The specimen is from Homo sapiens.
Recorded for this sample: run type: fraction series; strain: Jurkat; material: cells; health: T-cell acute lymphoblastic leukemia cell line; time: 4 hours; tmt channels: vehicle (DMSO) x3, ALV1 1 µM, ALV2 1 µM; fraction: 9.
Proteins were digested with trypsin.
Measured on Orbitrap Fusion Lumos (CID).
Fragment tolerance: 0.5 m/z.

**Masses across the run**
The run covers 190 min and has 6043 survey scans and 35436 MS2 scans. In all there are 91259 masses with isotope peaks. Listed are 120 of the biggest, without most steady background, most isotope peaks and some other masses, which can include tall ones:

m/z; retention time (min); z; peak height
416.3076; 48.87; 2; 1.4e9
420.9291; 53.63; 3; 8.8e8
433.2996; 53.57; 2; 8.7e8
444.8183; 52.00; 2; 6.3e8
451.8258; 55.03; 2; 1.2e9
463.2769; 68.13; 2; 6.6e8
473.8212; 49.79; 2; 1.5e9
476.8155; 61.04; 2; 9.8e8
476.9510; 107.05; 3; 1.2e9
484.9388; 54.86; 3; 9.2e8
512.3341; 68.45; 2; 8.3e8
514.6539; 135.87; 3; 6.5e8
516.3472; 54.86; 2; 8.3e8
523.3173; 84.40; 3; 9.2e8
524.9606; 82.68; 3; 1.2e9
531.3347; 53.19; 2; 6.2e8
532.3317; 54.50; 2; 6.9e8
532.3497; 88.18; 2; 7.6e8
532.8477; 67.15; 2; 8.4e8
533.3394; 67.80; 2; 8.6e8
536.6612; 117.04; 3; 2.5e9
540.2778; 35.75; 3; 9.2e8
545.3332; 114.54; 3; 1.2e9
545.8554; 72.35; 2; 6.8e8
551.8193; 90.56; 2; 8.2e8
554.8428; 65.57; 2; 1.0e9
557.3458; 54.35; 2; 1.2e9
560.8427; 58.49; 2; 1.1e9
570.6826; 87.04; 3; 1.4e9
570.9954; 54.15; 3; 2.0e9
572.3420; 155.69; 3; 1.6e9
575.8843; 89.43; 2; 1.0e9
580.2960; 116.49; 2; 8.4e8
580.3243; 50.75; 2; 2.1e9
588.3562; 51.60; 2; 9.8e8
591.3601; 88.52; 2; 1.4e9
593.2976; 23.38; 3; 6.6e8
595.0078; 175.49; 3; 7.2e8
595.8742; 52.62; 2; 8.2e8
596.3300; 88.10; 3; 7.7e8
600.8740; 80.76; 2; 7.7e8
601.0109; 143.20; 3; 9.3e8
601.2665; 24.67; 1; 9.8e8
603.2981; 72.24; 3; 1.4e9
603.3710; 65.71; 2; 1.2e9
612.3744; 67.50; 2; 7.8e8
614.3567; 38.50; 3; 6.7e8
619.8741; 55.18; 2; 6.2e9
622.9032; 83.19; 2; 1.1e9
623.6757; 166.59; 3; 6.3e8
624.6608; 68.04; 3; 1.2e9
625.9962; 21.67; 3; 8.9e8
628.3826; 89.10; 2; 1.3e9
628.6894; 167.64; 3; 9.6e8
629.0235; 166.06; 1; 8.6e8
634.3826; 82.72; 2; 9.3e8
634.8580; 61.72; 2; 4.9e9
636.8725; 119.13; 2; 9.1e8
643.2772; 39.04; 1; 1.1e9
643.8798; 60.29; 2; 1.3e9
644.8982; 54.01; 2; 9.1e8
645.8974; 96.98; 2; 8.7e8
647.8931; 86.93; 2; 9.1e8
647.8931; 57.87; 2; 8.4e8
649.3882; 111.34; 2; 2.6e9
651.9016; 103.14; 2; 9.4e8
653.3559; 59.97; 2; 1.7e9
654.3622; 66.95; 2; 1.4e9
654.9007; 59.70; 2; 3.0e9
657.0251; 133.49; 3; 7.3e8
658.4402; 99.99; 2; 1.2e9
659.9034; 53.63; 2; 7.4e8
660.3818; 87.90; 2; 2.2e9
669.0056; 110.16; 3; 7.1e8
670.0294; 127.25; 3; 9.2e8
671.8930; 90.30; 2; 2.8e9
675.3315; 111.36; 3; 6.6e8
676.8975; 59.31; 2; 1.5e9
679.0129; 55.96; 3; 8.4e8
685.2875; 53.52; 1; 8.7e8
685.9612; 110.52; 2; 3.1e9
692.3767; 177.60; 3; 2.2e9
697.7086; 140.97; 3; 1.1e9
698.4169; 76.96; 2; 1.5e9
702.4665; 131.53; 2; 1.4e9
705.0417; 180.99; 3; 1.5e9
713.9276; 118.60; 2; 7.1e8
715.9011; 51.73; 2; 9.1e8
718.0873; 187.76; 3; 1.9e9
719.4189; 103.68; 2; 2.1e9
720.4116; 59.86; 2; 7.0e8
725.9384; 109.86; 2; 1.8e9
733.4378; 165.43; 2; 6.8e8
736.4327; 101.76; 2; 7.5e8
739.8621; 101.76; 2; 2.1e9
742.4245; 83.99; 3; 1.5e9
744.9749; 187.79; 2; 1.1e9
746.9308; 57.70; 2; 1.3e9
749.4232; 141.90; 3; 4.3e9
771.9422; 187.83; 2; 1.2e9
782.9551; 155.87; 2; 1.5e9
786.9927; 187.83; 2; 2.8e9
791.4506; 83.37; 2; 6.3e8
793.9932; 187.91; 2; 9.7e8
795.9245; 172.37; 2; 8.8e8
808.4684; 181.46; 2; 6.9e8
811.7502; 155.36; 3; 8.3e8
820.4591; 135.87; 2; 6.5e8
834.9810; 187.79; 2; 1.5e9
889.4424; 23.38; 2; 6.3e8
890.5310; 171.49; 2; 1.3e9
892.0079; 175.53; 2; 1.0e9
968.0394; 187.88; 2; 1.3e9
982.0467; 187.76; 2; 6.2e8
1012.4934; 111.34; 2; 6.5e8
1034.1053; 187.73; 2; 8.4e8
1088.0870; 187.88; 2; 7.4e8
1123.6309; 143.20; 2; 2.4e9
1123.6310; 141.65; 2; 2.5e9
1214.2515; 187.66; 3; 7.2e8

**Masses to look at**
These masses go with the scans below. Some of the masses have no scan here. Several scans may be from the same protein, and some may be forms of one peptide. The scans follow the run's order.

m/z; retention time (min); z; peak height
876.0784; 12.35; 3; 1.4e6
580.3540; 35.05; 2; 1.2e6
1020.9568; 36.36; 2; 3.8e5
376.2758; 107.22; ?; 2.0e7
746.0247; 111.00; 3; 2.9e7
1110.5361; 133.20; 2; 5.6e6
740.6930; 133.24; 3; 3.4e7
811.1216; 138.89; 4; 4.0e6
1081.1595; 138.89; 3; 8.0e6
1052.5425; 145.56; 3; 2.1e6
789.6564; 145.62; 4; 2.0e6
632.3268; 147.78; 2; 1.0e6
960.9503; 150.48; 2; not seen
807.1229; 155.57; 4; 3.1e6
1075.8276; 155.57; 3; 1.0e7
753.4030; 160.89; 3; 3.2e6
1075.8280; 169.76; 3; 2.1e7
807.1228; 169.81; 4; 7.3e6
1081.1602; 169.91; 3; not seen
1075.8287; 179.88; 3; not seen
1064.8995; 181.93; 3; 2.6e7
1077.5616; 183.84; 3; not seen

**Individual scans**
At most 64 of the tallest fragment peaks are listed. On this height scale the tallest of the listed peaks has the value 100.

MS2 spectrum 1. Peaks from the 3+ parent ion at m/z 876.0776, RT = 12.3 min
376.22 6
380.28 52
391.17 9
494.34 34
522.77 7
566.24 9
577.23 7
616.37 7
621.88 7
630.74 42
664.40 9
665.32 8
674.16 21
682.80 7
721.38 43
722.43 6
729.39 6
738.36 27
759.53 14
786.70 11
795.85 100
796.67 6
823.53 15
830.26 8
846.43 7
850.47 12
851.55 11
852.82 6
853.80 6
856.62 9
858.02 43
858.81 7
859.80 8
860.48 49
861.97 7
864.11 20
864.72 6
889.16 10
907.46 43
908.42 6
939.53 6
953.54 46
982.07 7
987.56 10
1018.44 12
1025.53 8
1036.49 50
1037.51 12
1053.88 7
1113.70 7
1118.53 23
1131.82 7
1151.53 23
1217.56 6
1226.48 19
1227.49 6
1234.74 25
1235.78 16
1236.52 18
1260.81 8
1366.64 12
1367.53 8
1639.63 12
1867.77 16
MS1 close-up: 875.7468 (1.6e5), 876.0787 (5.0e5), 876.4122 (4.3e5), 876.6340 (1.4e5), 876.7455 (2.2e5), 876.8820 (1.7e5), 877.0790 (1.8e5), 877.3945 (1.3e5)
Hits:
1. (tmt)-K(tmt)GDVEGSQ(deam)SQDEGEGSGESER [very likely]
2. (tmt)-K(tmt)GDVEGSQSQ(deam)DEGEGSGESER [long shot]
Peaks accounted for (first sequence): 795.85 (b11^2), 380.28 (b3^2), 1036.49 (y10), 860.48 (b12^2), 953.54 (b14^2), 907.46 (y9), 721.38 (y7), 630.74 (b8^2), 494.34 (b5^2), 738.36 (b10^2), 1151.53 (y11), 1118.53 (b18^2), 1226.48 (b20^2), 1867.77 (y18), 759.53 (b3), 850.47 (y8), 1639.63 (y16), 1366.64 (y13), 1037.51 (y10 isotope), 1018.44 (y10-H2O), 987.56 (b5), 889.16 (b13^2), 391.17 (y3), 664.40 (y6), 566.24 (b7^2), 1367.53 (y13 isotope), 1260.81 (b8), 1025.53 (b16^2), 982.07 (b15^2), 577.23 (y5), 1131.82 (b7), 1113.70 (b7-H2O), 729.39 (b10-H2O^2), 1217.56 (b20-H2O^2), 722.43 (y7 isotope), 908.42 (y9 isotope)

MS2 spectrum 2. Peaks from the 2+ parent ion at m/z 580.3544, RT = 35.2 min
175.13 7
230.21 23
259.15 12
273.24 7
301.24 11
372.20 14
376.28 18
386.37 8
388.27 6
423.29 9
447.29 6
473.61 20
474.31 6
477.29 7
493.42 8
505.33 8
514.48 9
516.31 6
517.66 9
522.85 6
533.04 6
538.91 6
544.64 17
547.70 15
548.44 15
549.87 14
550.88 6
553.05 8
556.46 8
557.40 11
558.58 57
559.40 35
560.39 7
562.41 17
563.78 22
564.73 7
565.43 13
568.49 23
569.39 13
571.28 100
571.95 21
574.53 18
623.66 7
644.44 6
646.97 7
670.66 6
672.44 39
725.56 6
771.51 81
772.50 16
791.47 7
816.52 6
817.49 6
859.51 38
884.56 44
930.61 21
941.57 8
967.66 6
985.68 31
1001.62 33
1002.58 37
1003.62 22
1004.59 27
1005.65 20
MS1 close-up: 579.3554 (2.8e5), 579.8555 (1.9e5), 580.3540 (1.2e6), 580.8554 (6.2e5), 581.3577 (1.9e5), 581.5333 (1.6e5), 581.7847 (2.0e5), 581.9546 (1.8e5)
Hits:
1. (tmt)-ASGNLVITR [near certain]
Peaks accounted for: 571.28 (p-H2O^2), 771.51 (b6), 884.56 (b7), 672.44 (b5), 859.51 (y8), 985.68 (b8), 772.50 (y7), 372.20 (y3-NH3), 259.15 (y2-NH3), 301.24 (b1), 273.24 (a1), 175.13 (y1), 967.66 (b8-H2O), 388.27 (b2), 644.44 (a5)

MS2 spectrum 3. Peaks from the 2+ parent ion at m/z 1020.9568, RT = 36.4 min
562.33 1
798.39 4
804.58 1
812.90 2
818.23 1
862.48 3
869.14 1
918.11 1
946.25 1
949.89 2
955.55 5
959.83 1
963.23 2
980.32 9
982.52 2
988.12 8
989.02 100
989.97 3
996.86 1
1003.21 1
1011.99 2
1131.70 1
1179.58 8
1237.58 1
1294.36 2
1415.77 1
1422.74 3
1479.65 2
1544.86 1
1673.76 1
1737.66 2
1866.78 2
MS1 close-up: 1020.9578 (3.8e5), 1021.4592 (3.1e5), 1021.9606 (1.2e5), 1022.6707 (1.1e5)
Hits:
1. (tmt)-LM(ox)EQDTC(cam)NLEEEER [very likely]
Peaks accounted for: 1179.58 (y9), 1422.74 (y11), 862.48 (b5), 1294.36 (y10), 1479.65 (b10), 1866.78 (b13), 562.33 (y4), 1237.58 (b8)

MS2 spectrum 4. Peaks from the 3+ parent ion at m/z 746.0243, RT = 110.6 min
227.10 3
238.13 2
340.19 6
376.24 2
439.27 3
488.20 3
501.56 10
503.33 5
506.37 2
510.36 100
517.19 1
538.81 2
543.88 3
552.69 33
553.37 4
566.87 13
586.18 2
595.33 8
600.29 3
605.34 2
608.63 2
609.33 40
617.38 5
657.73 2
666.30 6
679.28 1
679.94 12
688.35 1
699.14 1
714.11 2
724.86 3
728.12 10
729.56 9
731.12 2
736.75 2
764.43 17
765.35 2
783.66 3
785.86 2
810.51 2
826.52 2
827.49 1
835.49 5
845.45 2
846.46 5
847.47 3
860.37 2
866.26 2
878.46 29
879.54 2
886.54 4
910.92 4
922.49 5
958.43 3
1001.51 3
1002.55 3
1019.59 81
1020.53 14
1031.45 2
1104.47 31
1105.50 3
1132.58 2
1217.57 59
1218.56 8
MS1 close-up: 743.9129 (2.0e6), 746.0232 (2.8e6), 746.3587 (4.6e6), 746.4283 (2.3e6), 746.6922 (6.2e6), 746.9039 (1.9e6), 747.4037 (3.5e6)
Hits:
1. (tmt)-C(cam)M(ox)EPDPEIPSAFNSLQR [near certain]
Peaks accounted for: 510.36 (y9^2), 1019.59 (y9), 1217.57 (b8), 609.33 (b8^2), 552.69 (b7^2), 1104.47 (b7), 878.46 (b5), 764.43 (y6), 1020.53 (y9 isotope), 566.87 (y10^2), 679.94 (y12^2), 728.12 (b11-H2O^2), 501.56 (y9-H2O^2), 1218.56 (b8 isotope), 666.30 (b3), 922.49 (y8), 617.38 (y5), 835.49 (y7), 503.33 (y4), 910.92 (b14^2), 1002.55 (y9-NH3), 1105.50 (b7 isotope), 1001.51 (y9-H2O), 765.35 (y6 isotope), 860.37 (b5-H2O), 1132.58 (y10), 879.54 (b5 isotope)

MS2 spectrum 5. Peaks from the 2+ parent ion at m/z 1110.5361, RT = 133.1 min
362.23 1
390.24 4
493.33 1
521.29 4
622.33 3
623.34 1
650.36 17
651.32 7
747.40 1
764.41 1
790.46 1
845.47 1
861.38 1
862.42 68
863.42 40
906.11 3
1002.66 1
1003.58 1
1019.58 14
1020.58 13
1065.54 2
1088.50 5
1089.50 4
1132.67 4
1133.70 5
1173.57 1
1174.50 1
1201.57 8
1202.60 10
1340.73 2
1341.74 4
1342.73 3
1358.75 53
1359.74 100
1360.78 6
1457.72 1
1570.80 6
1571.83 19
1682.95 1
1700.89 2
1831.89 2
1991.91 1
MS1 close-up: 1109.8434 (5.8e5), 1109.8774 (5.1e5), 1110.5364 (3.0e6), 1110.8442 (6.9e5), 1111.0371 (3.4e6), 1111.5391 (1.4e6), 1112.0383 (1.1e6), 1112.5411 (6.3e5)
Against scan 4, this peptide measures about 15.99 Da lighter. Recurring here: scan 4's y6, y9 and y10. Shifted by that mass: scan 4's b3 to 650.36, b5 to 862.42, b7 to 1088.50, b8 to 1201.57.
Hits:
1. (tmt)-C(cam)MEPDPEIPSAFNSLQR [near certain]
Peaks accounted for: 862.42 (b5), 1358.75 (y12), 863.42 (b5 isotope), 650.36 (b3), 1019.58 (y9), 1201.57 (b8), 651.32 (b3 isotope), 1570.80 (y14), 1088.50 (b7), 521.29 (b2), 1132.67 (y10), 390.24 (b1), 1341.74 (y12-NH3), 622.33 (a3), 1342.73 (y12-NH3 isotope), 1700.89 (b13-NH3), 1340.73 (y12-H2O), 764.41 (y6), 493.33 (a2), 362.23 (a1)

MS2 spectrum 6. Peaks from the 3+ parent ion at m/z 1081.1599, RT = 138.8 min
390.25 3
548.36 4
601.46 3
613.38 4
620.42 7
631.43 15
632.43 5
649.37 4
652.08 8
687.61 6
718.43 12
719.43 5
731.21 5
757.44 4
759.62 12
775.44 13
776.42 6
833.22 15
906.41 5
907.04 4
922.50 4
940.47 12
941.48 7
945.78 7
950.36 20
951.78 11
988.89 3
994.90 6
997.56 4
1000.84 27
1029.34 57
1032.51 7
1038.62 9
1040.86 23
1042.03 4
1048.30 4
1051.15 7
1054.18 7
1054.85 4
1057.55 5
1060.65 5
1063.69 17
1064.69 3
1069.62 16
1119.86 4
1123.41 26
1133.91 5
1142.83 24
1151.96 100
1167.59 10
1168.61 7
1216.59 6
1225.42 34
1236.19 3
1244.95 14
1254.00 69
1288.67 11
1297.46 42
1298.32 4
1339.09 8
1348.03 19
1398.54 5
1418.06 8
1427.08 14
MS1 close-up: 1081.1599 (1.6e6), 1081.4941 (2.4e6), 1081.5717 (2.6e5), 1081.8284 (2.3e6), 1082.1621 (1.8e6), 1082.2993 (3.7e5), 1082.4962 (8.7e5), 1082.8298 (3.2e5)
Hits:
1. (ac)-SLFGTTSGFGTSGTSM(ox)FGSATTDNHNPM(ox)K(tmt) [near certain]
Peaks accounted for: 1151.96 (y20^2), 1254.00 (y22^2), 1029.34 (y17^2), 1297.46 (y23^2), 1225.42 (y21^2), 1000.84 (y16^2 or y27^3), 1123.41 (y19^2), 950.36 (y15^2), 1348.03 (y24^2), 1063.69 (y18-H2O^2), 833.22 (y13^2), 631.43 (b6-H2O), 1427.08 (y26^2), 775.44 (b8-H2O), 940.47 (b9), 759.62 (y12^2), 718.43 (b7-H2O), 951.78 (y26^3), 1167.59 (b12-H2O), 652.08 (y9^2), 941.48 (b9 isotope), 1168.61 (b12-H2O isotope), 620.42 (y3), 776.42 (b8-H2O isotope), 632.43 (b6-H2O isotope), 906.41 (y14^2), 719.43 (b7-H2O isotope), 548.36 (b5), 649.37 (b6), 997.56 (b10), 922.50 (b9-H2O), 601.46 (y8^2), 390.25 (b3)

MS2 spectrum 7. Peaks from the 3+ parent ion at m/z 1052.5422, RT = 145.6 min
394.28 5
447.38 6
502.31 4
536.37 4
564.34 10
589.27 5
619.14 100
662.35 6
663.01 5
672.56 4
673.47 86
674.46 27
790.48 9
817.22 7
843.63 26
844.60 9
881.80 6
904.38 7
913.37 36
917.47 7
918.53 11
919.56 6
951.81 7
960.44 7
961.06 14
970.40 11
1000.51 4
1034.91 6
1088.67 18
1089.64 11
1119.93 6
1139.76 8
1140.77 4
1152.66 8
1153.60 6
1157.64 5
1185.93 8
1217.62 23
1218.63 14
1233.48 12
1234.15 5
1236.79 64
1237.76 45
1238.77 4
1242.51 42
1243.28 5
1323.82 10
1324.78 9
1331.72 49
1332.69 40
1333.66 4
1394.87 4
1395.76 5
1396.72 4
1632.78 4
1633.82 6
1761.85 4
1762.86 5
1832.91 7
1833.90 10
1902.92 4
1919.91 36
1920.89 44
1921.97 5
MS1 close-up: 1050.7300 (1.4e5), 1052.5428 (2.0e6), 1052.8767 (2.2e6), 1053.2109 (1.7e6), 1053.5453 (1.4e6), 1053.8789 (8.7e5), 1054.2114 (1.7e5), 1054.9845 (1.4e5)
Hits:
1. (tmt)-MDSNIQGIENPGFEASPPAQGIPEAK(tmt) [near certain]
Peaks accounted for: 619.14 (y10^2), 673.47 (y4), 1236.79 (y10), 1331.72 (b10), 1237.76 (y10 isotope), 1920.89 (b16 isotope), 1242.51 (b22^2), 1332.69 (b10 isotope), 1919.91 (b16), 913.37 (y16^2), 674.46 (y4 isotope), 843.63 (y6), 1217.62 (b9), 1088.67 (b8), 1218.63 (b9 isotope), 1233.48 (b22-H2O^2), 1089.64 (b8 isotope), 918.53 (b6), 970.40 (y17^2), 1833.90 (b15 isotope), 1323.82 (y11), 844.60 (y6 isotope), 1324.78 (y11 isotope), 790.48 (b5), 1139.76 (y9), 1832.91 (b15), 960.44 (b16^2), 817.22 (b13^2), 662.35 (y11^2), 447.38 (y2), 919.56 (b6 isotope), 1119.93 (y20^2), 1762.86 (b14 isotope), 1902.92 (b16-NH3), 1761.85 (b14), 1394.87 (y12), 1140.77 (y9 isotope), 1632.78 (b13)

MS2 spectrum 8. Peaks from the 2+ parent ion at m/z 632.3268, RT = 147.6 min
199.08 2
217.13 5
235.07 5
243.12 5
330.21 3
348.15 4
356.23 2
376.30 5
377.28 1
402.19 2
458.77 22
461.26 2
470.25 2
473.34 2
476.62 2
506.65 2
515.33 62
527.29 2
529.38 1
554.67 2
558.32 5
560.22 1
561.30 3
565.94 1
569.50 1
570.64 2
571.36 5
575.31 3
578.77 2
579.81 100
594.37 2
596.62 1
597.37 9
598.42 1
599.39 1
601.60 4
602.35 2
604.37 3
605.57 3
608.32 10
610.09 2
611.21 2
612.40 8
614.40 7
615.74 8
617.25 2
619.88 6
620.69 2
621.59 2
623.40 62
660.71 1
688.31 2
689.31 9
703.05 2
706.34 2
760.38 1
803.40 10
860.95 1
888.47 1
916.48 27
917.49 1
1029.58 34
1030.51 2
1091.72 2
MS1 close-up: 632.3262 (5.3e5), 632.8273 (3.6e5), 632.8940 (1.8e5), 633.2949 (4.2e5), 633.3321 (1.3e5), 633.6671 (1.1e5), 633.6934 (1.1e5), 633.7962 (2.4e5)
Hits:
1. (tmt)-NDVMNLLES [near certain]
Peaks accounted for: 623.40 (p-H2O^2), 1029.58 (b7), 916.48 (b6), 803.40 (b5), 689.31 (b4), 235.07 (y2), 217.13 (y2-H2O), 348.15 (y3), 575.31 (y5), 330.21 (y3-H2O), 461.26 (y4), 688.31 (y6-H2O), 706.34 (y6), 1030.51 (b7 isotope), 917.49 (b6 isotope)

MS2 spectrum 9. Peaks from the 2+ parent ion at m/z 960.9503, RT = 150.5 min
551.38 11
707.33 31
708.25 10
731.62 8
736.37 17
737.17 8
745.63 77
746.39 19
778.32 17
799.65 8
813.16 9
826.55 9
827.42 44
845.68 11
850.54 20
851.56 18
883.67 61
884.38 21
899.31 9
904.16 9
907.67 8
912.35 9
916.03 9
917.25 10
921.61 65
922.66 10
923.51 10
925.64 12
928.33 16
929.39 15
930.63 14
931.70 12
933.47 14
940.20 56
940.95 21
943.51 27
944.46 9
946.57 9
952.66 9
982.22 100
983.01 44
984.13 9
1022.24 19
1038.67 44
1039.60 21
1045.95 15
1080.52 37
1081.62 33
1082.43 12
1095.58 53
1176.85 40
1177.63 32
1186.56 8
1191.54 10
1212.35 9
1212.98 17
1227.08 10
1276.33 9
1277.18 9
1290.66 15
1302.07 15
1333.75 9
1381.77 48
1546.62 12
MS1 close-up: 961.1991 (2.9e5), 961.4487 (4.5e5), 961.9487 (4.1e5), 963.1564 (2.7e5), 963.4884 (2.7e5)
Hits: unknown

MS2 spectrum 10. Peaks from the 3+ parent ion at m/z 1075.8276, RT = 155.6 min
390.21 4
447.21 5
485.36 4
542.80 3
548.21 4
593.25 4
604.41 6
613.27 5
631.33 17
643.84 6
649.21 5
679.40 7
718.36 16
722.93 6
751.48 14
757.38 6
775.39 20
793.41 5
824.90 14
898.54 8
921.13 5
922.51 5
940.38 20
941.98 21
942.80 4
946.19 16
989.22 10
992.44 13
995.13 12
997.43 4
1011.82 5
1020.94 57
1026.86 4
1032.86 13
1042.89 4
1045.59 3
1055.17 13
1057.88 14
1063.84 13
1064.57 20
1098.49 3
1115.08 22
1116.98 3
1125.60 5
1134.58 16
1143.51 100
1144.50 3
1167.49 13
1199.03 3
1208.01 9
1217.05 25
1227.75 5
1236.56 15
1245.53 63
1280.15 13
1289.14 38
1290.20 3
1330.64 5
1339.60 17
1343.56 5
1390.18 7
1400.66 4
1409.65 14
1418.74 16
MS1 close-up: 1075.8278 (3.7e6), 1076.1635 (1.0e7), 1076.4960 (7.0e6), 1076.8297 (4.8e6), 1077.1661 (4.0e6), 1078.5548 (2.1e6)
Relative to scan 6, this peptide measures about 16.00 Da lighter. Recurring here: that scan's b3, b5, b6, b9 and b10. Moved by the same mass, divided by the ion's charge: that scan's y3 to 604.41, y9^2 to 643.84, y12^2 to 751.48, y14^2 to 898.54, y15^2 to 941.98.
Hits:
1. (ac)-SLFGTTSGFGTSGTSM(ox)FGSATTDNHNPMK(tmt) [near certain]
Peaks accounted for: 1143.51 (y20^2), 1245.53 (y22^2), 1020.94 (y17^2 or b21^2), 1289.14 (y23^2), 1217.05 (y21^2), 1115.08 (y19^2), 941.98 (y15^2), 940.38 (b9), 1064.57 (y18^2), 775.39 (b8-H2O), 631.33 (b6-H2O), 1339.60 (y24^2 or y10-H2O), 718.36 (y4 or b7-H2O), 1134.58 (y20-H2O^2), 946.19 (y26^3), 1418.74 (y26^2), 1236.56 (y22-H2O^2), 824.90 (y13^2 or y22-H2O^3), 751.48 (y12^2), 1409.65 (y26-H2O^2), 1032.86 (y28^3), 992.44 (y16^2), 1167.49 (b12-H2O or y8-H2O), 1280.15 (y23-H2O^2), 995.13 (y27^3), 1208.01 (y21-H2O^2), 898.54 (y14^2), 679.40 (y10^2), 1390.18 (y25^2), 643.84 (y9^2), 722.93 (y11^2), 604.41 (y3), 1330.64 (y24-H2O^2), 649.21 (b6), 922.51 (b9-H2O), 793.41 (b8), 1343.56 (b14), 447.21 (b4), 548.21 (b5), 997.43 (b10), 485.36 (y6^2), 390.21 (b3), 1098.49 (b11), 542.80 (y7^2)

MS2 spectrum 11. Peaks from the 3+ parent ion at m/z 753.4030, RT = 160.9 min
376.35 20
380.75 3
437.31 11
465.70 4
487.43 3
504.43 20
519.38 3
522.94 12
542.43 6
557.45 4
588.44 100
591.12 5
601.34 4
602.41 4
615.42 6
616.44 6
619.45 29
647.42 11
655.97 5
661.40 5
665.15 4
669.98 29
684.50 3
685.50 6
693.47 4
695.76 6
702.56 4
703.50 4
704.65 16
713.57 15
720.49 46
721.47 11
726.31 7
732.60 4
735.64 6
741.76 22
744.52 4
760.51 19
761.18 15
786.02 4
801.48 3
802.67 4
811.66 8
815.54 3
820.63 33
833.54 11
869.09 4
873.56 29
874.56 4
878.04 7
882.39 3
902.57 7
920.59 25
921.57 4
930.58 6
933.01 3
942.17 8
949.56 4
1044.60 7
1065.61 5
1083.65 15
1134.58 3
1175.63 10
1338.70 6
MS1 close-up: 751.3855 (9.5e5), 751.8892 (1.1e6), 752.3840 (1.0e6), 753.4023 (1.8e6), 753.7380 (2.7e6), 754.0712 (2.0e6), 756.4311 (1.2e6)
Hits:
1. (tmt)-M(ox)AAQIIGNMYSLTDQK(tmt) [near certain]
Peaks accounted for: 588.44 (b9^2), 720.49 (y4), 820.63 (b13^2), 669.98 (b10^2), 619.45 (y3), 873.56 (b6), 920.59 (y6), 504.43 (y2), 376.35 (y1), 760.51 (b5), 704.65 (b11-H2O^2), 1083.65 (y7), 713.57 (b11^2), 761.18 (b12-H2O^2), 522.94 (b8^2), 833.54 (y5), 721.47 (y4 isotope), 647.42 (b4), 437.31 (b6^2), 1175.63 (b9), 811.66 (b13-H2O^2), 1044.60 (b8), 878.04 (b14^2), 542.43 (y7^2), 1338.70 (b10), 930.58 (b7), 1065.61 (y7-H2O), 702.56 (y4-H2O), 665.15 (y9^2), 869.09 (b14-H2O^2), 601.34 (y3-H2O), 874.56 (b6 isotope), 693.47 (y10^2), 921.57 (y6 isotope), 815.54 (y5-H2O), 487.43 (y2-NH3), 519.38 (b3)

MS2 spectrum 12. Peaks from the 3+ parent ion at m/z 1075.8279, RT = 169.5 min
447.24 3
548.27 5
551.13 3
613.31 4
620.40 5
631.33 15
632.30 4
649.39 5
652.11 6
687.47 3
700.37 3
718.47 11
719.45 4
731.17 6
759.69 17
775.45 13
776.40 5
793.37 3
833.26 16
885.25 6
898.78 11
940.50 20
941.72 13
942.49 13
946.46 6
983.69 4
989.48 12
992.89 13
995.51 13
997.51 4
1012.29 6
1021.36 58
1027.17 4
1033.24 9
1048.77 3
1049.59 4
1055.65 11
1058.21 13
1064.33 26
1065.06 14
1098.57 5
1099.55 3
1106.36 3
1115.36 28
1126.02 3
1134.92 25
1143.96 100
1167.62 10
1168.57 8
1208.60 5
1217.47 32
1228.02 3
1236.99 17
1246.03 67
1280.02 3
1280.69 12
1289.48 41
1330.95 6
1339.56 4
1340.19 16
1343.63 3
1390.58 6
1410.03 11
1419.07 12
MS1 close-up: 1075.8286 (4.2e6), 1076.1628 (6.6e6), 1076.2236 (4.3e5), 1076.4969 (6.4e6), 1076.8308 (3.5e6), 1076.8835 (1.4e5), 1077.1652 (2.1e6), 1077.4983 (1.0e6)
The same precursor as scan 10, but 14 min later. A modification may sit on another residue here, which would move the fragments between the two sites. Recurring here: that scan's y18^2, y19^2, y20^2, y21^2, y23^2, y26^2, y27^3 and y28^3.
Hits:
1. (ac)-SLFGTTSGFGTSGTSMFGSATTDNHNPM(ox)K(tmt) [near certain]
Peaks accounted for: 1143.96 (y20^2), 1246.03 (y22^2), 1021.36 (y17^2), 1289.48 (y23^2), 1217.47 (y21^2), 1115.36 (y19^2), 1064.33 (y18^2), 940.50 (b9), 759.69 (y12^2), 631.33 (b6-H2O), 775.45 (b8-H2O), 995.51 (y27^3), 992.89 (y16^2), 1419.07 (y26^2), 898.78 (y14^2), 718.47 (b7-H2O), 1055.65 (y18-H2O^2), 1167.62 (b12-H2O), 1033.24 (y28^3), 1168.57 (b12-H2O isotope), 548.27 (b5), 1098.57 (b11), 620.40 (y3), 649.39 (b6), 776.40 (b8-H2O isotope), 997.51 (b10), 632.30 (b6-H2O isotope), 719.45 (b7-H2O isotope), 1339.56 (y24^2), 1343.63 (b14), 793.37 (b8), 1099.55 (b11 isotope), 687.47 (y10^2), 447.24 (b4)

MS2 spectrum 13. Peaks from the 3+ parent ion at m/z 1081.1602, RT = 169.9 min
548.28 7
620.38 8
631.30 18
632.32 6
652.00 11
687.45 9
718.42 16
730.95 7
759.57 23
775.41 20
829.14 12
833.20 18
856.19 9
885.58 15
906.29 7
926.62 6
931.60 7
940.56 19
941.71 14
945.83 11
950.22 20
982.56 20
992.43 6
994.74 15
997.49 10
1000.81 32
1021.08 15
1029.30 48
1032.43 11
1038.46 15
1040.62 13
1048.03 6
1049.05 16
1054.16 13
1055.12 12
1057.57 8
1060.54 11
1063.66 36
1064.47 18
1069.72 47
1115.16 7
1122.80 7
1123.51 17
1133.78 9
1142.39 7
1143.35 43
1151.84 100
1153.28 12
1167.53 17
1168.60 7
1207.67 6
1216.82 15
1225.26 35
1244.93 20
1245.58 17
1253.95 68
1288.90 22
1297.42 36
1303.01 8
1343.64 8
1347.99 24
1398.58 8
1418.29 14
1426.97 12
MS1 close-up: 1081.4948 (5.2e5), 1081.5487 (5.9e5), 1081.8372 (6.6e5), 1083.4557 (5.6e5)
The same precursor as scan 6, but 31 min later. The peaks in common include that scan's y17^2, y19^2, y20^2, y21^2, y22^2, y23^2, y24^2 and y26^2.
Hits:
1. (ac)-SLFGTTSGFGTSGTSM(ox)FGSATTDNHNPM(ox)K(tmt) [near certain]
Peaks accounted for: 1151.84 (y20^2), 1253.95 (y22^2), 1029.30 (y17^2), 1063.66 (y18-H2O^2), 1297.42 (y23^2), 1225.26 (y21^2), 1000.81 (y16^2 or y27^3), 1347.99 (y24^2), 759.57 (y12^2), 775.41 (b8-H2O), 950.22 (y15^2), 940.56 (b9), 631.30 (b6-H2O), 833.20 (y13^2), 1123.51 (y19^2), 1167.53 (b12-H2O), 718.42 (b7-H2O), 1021.08 (b21^2), 1038.46 (y28^3), 941.71 (b9 isotope), 1426.97 (y26^2), 652.00 (y9^2), 997.49 (b10), 687.45 (y10^2), 1343.64 (b14), 620.38 (y3), 1398.58 (y25^2), 906.29 (y14^2), 548.28 (b5), 730.95 (y11^2), 1168.60 (b12-H2O isotope), 632.32 (b6-H2O isotope)

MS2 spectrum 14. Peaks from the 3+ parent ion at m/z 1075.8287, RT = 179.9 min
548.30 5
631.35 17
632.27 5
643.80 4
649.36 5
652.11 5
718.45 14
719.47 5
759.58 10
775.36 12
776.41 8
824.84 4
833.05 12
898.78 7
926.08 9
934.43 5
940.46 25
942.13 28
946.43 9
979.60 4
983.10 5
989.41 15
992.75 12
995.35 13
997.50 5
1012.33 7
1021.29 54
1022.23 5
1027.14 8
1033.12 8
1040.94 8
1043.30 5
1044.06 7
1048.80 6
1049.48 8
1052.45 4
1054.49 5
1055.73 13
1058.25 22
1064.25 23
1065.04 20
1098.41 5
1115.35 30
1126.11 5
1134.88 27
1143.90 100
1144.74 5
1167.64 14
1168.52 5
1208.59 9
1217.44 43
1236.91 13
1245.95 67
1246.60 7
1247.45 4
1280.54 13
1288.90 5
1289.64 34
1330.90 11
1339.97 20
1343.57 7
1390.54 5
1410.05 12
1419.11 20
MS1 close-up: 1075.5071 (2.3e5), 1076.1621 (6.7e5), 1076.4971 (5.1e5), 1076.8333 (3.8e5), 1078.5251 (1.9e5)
The same precursor as scan 12, but 10 min later. A modification may sit on another residue here, which would move the fragments between the two sites. The peaks in common include scan 12's y19^2, y20^2, y21^2, y22^2, y24^2, y26^2, y27^3 and y28^3.
Hits:
1. (ac)-SLFGTTSGFGTSGTSM(ox)FGSATTDNHNPMK(tmt) [likely]
2. (ac)-SLFGTTSGFGTSGTSMFGSATTDNHNPM(ox)K(tmt) [long shot]
Peaks accounted for (first sequence): 1143.90 (y20^2), 1245.95 (y22^2), 1021.29 (y17^2 or b21^2), 1217.44 (y21^2), 1115.35 (y19^2), 942.13 (y15^2), 940.46 (b9), 1339.97 (y24^2), 1419.11 (y26^2), 631.35 (b6-H2O), 718.45 (y4), 1167.64 (y8-H2O or b12-H2O), 995.35 (y27^3), 1055.73 (y18-H2O^2), 775.36 (b8-H2O), 992.75 (y16^2), 946.43 (y26^3), 926.08 (b19-H2O^2), 1033.12 (y28^3), 776.41 (b8-H2O isotope), 1343.57 (b14), 548.30 (b5), 997.50 (b10), 632.27 (b6-H2O isotope), 649.36 (b6), 1098.41 (b11), 719.47 (y4 isotope), 979.60 (b10-H2O), 643.80 (y9^2)

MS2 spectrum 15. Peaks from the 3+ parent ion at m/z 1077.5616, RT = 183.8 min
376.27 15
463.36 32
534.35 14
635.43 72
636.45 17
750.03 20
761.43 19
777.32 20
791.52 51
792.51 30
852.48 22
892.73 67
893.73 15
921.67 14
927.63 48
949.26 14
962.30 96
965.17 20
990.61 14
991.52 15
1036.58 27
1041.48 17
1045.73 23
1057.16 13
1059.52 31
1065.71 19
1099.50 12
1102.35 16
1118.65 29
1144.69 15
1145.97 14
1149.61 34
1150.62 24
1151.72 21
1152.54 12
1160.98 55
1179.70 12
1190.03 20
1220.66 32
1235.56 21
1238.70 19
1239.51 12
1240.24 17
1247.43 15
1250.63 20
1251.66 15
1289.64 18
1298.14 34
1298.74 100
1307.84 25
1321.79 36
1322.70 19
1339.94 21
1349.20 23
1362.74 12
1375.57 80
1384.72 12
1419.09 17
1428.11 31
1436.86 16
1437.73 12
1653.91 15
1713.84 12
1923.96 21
Hits:
1. (tmt)-GTSPFMDALTAN(deam)GTTNIQTSVTGVTASK(tmt) as its M+1 isotope [very likely]
2. (tmt)-GTSPFMDALTANGTTN(deam)IQTSVTGVTASK(tmt) as its M+1 isotope [long shot]
Peaks accounted for (first sequence): 962.30 (b17^2), 1375.57 (b26-H2O^2), 635.43 (y4), 892.73 (y7), 1160.98 (b21-H2O^2), 791.52 (y6), 1321.79 (b11), 1149.61 (b9), 1298.14 (b24^2), 463.36 (y2), 1428.11 (b27^2), 792.51 (y6 isotope), 1036.58 (b8), 1307.84 (y11), 1150.62 (b9 isotope), 1339.94 (b25-H2O^2), 1250.63 (b10), 1322.70 (b11 isotope), 636.45 (y4 isotope), 1041.48 (y19^2), 1436.86 (b12), 893.73 (y7 isotope), 376.27 (y1), 1251.66 (b10 isotope), 1247.43 (y23-H2O^2), 991.52 (y8), 534.35 (y3), 990.61 (y18^2), 1179.70 (y10), 1437.73 (b12 isotope)

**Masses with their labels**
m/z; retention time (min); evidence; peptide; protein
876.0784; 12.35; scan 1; (tmt)-K(tmt)GDVEGSQ(deam)SQDEGEGSGESER (site uncertain); SMC3
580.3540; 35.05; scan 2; (tmt)-ASGNLVITR; SMC5
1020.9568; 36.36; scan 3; (tmt)-LM(ox)EQDTC(cam)NLEEEER; SMC5
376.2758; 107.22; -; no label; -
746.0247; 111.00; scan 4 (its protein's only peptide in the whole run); (tmt)-C(cam)M(ox)EPDPEIPSAFNSLQR; ADPRS (rests on one peptide)
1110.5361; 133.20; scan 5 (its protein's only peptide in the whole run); (tmt)-C(cam)MEPDPEIPSAFNSLQR; ADPRS (rests on one peptide)
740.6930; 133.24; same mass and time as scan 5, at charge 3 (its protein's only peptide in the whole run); (tmt)-C(cam)MEPDPEIPSAFNSLQR; ADPRS (rests on one peptide)
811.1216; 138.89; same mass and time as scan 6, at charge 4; (ac)-SLFGTTSGFGTSGTSM(ox)FGSATTDNHNPM(ox)K(tmt); RAE1
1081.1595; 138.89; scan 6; (ac)-SLFGTTSGFGTSGTSM(ox)FGSATTDNHNPM(ox)K(tmt); RAE1
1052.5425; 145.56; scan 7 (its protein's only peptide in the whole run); (tmt)-MDSNIQGIENPGFEASPPAQGIPEAK(tmt); VSIR (rests on one peptide)
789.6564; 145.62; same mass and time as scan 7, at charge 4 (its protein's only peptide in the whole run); (tmt)-MDSNIQGIENPGFEASPPAQGIPEAK(tmt); VSIR (rests on one peptide)
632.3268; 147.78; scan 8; (tmt)-NDVMNLLES; SMC3
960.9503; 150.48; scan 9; no label; -
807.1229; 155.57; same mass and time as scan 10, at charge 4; (ac)-SLFGTTSGFGTSGTSM(ox)FGSATTDNHNPMK(tmt); RAE1
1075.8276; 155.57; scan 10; (ac)-SLFGTTSGFGTSGTSM(ox)FGSATTDNHNPMK(tmt); RAE1
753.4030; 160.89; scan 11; (tmt)-M(ox)AAQIIGNMYSLTDQK(tmt); GCN1
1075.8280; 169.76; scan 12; (ac)-SLFGTTSGFGTSGTSMFGSATTDNHNPM(ox)K(tmt); RAE1
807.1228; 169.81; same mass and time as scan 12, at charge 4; (ac)-SLFGTTSGFGTSGTSMFGSATTDNHNPM(ox)K(tmt); RAE1
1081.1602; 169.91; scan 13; (ac)-SLFGTTSGFGTSGTSM(ox)FGSATTDNHNPM(ox)K(tmt); RAE1
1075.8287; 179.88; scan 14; (ac)-SLFGTTSGFGTSGTSM(ox)FGSATTDNHNPMK(tmt) (site uncertain); RAE1
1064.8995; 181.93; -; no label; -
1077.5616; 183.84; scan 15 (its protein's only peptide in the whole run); (tmt)-GTSPFMDALTAN(deam)GTTNIQTSVTGVTASK(tmt) as its M+1 isotope; CDYL (rests on one peptide)

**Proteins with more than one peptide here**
- Scans 1 and 8: 2 peptides of Structural maintenance of chromosomes protein 3 (SMC3, Q9UQE7). These scans cover residues 119-127 and 1059-1079 of its 1217 residues.
- Scans 2 and 3: 2 peptides of Structural maintenance of chromosomes protein 5 (SMC5, Q8IY18). These scans cover residues 130-138 and 720-733 of its 1101 residues.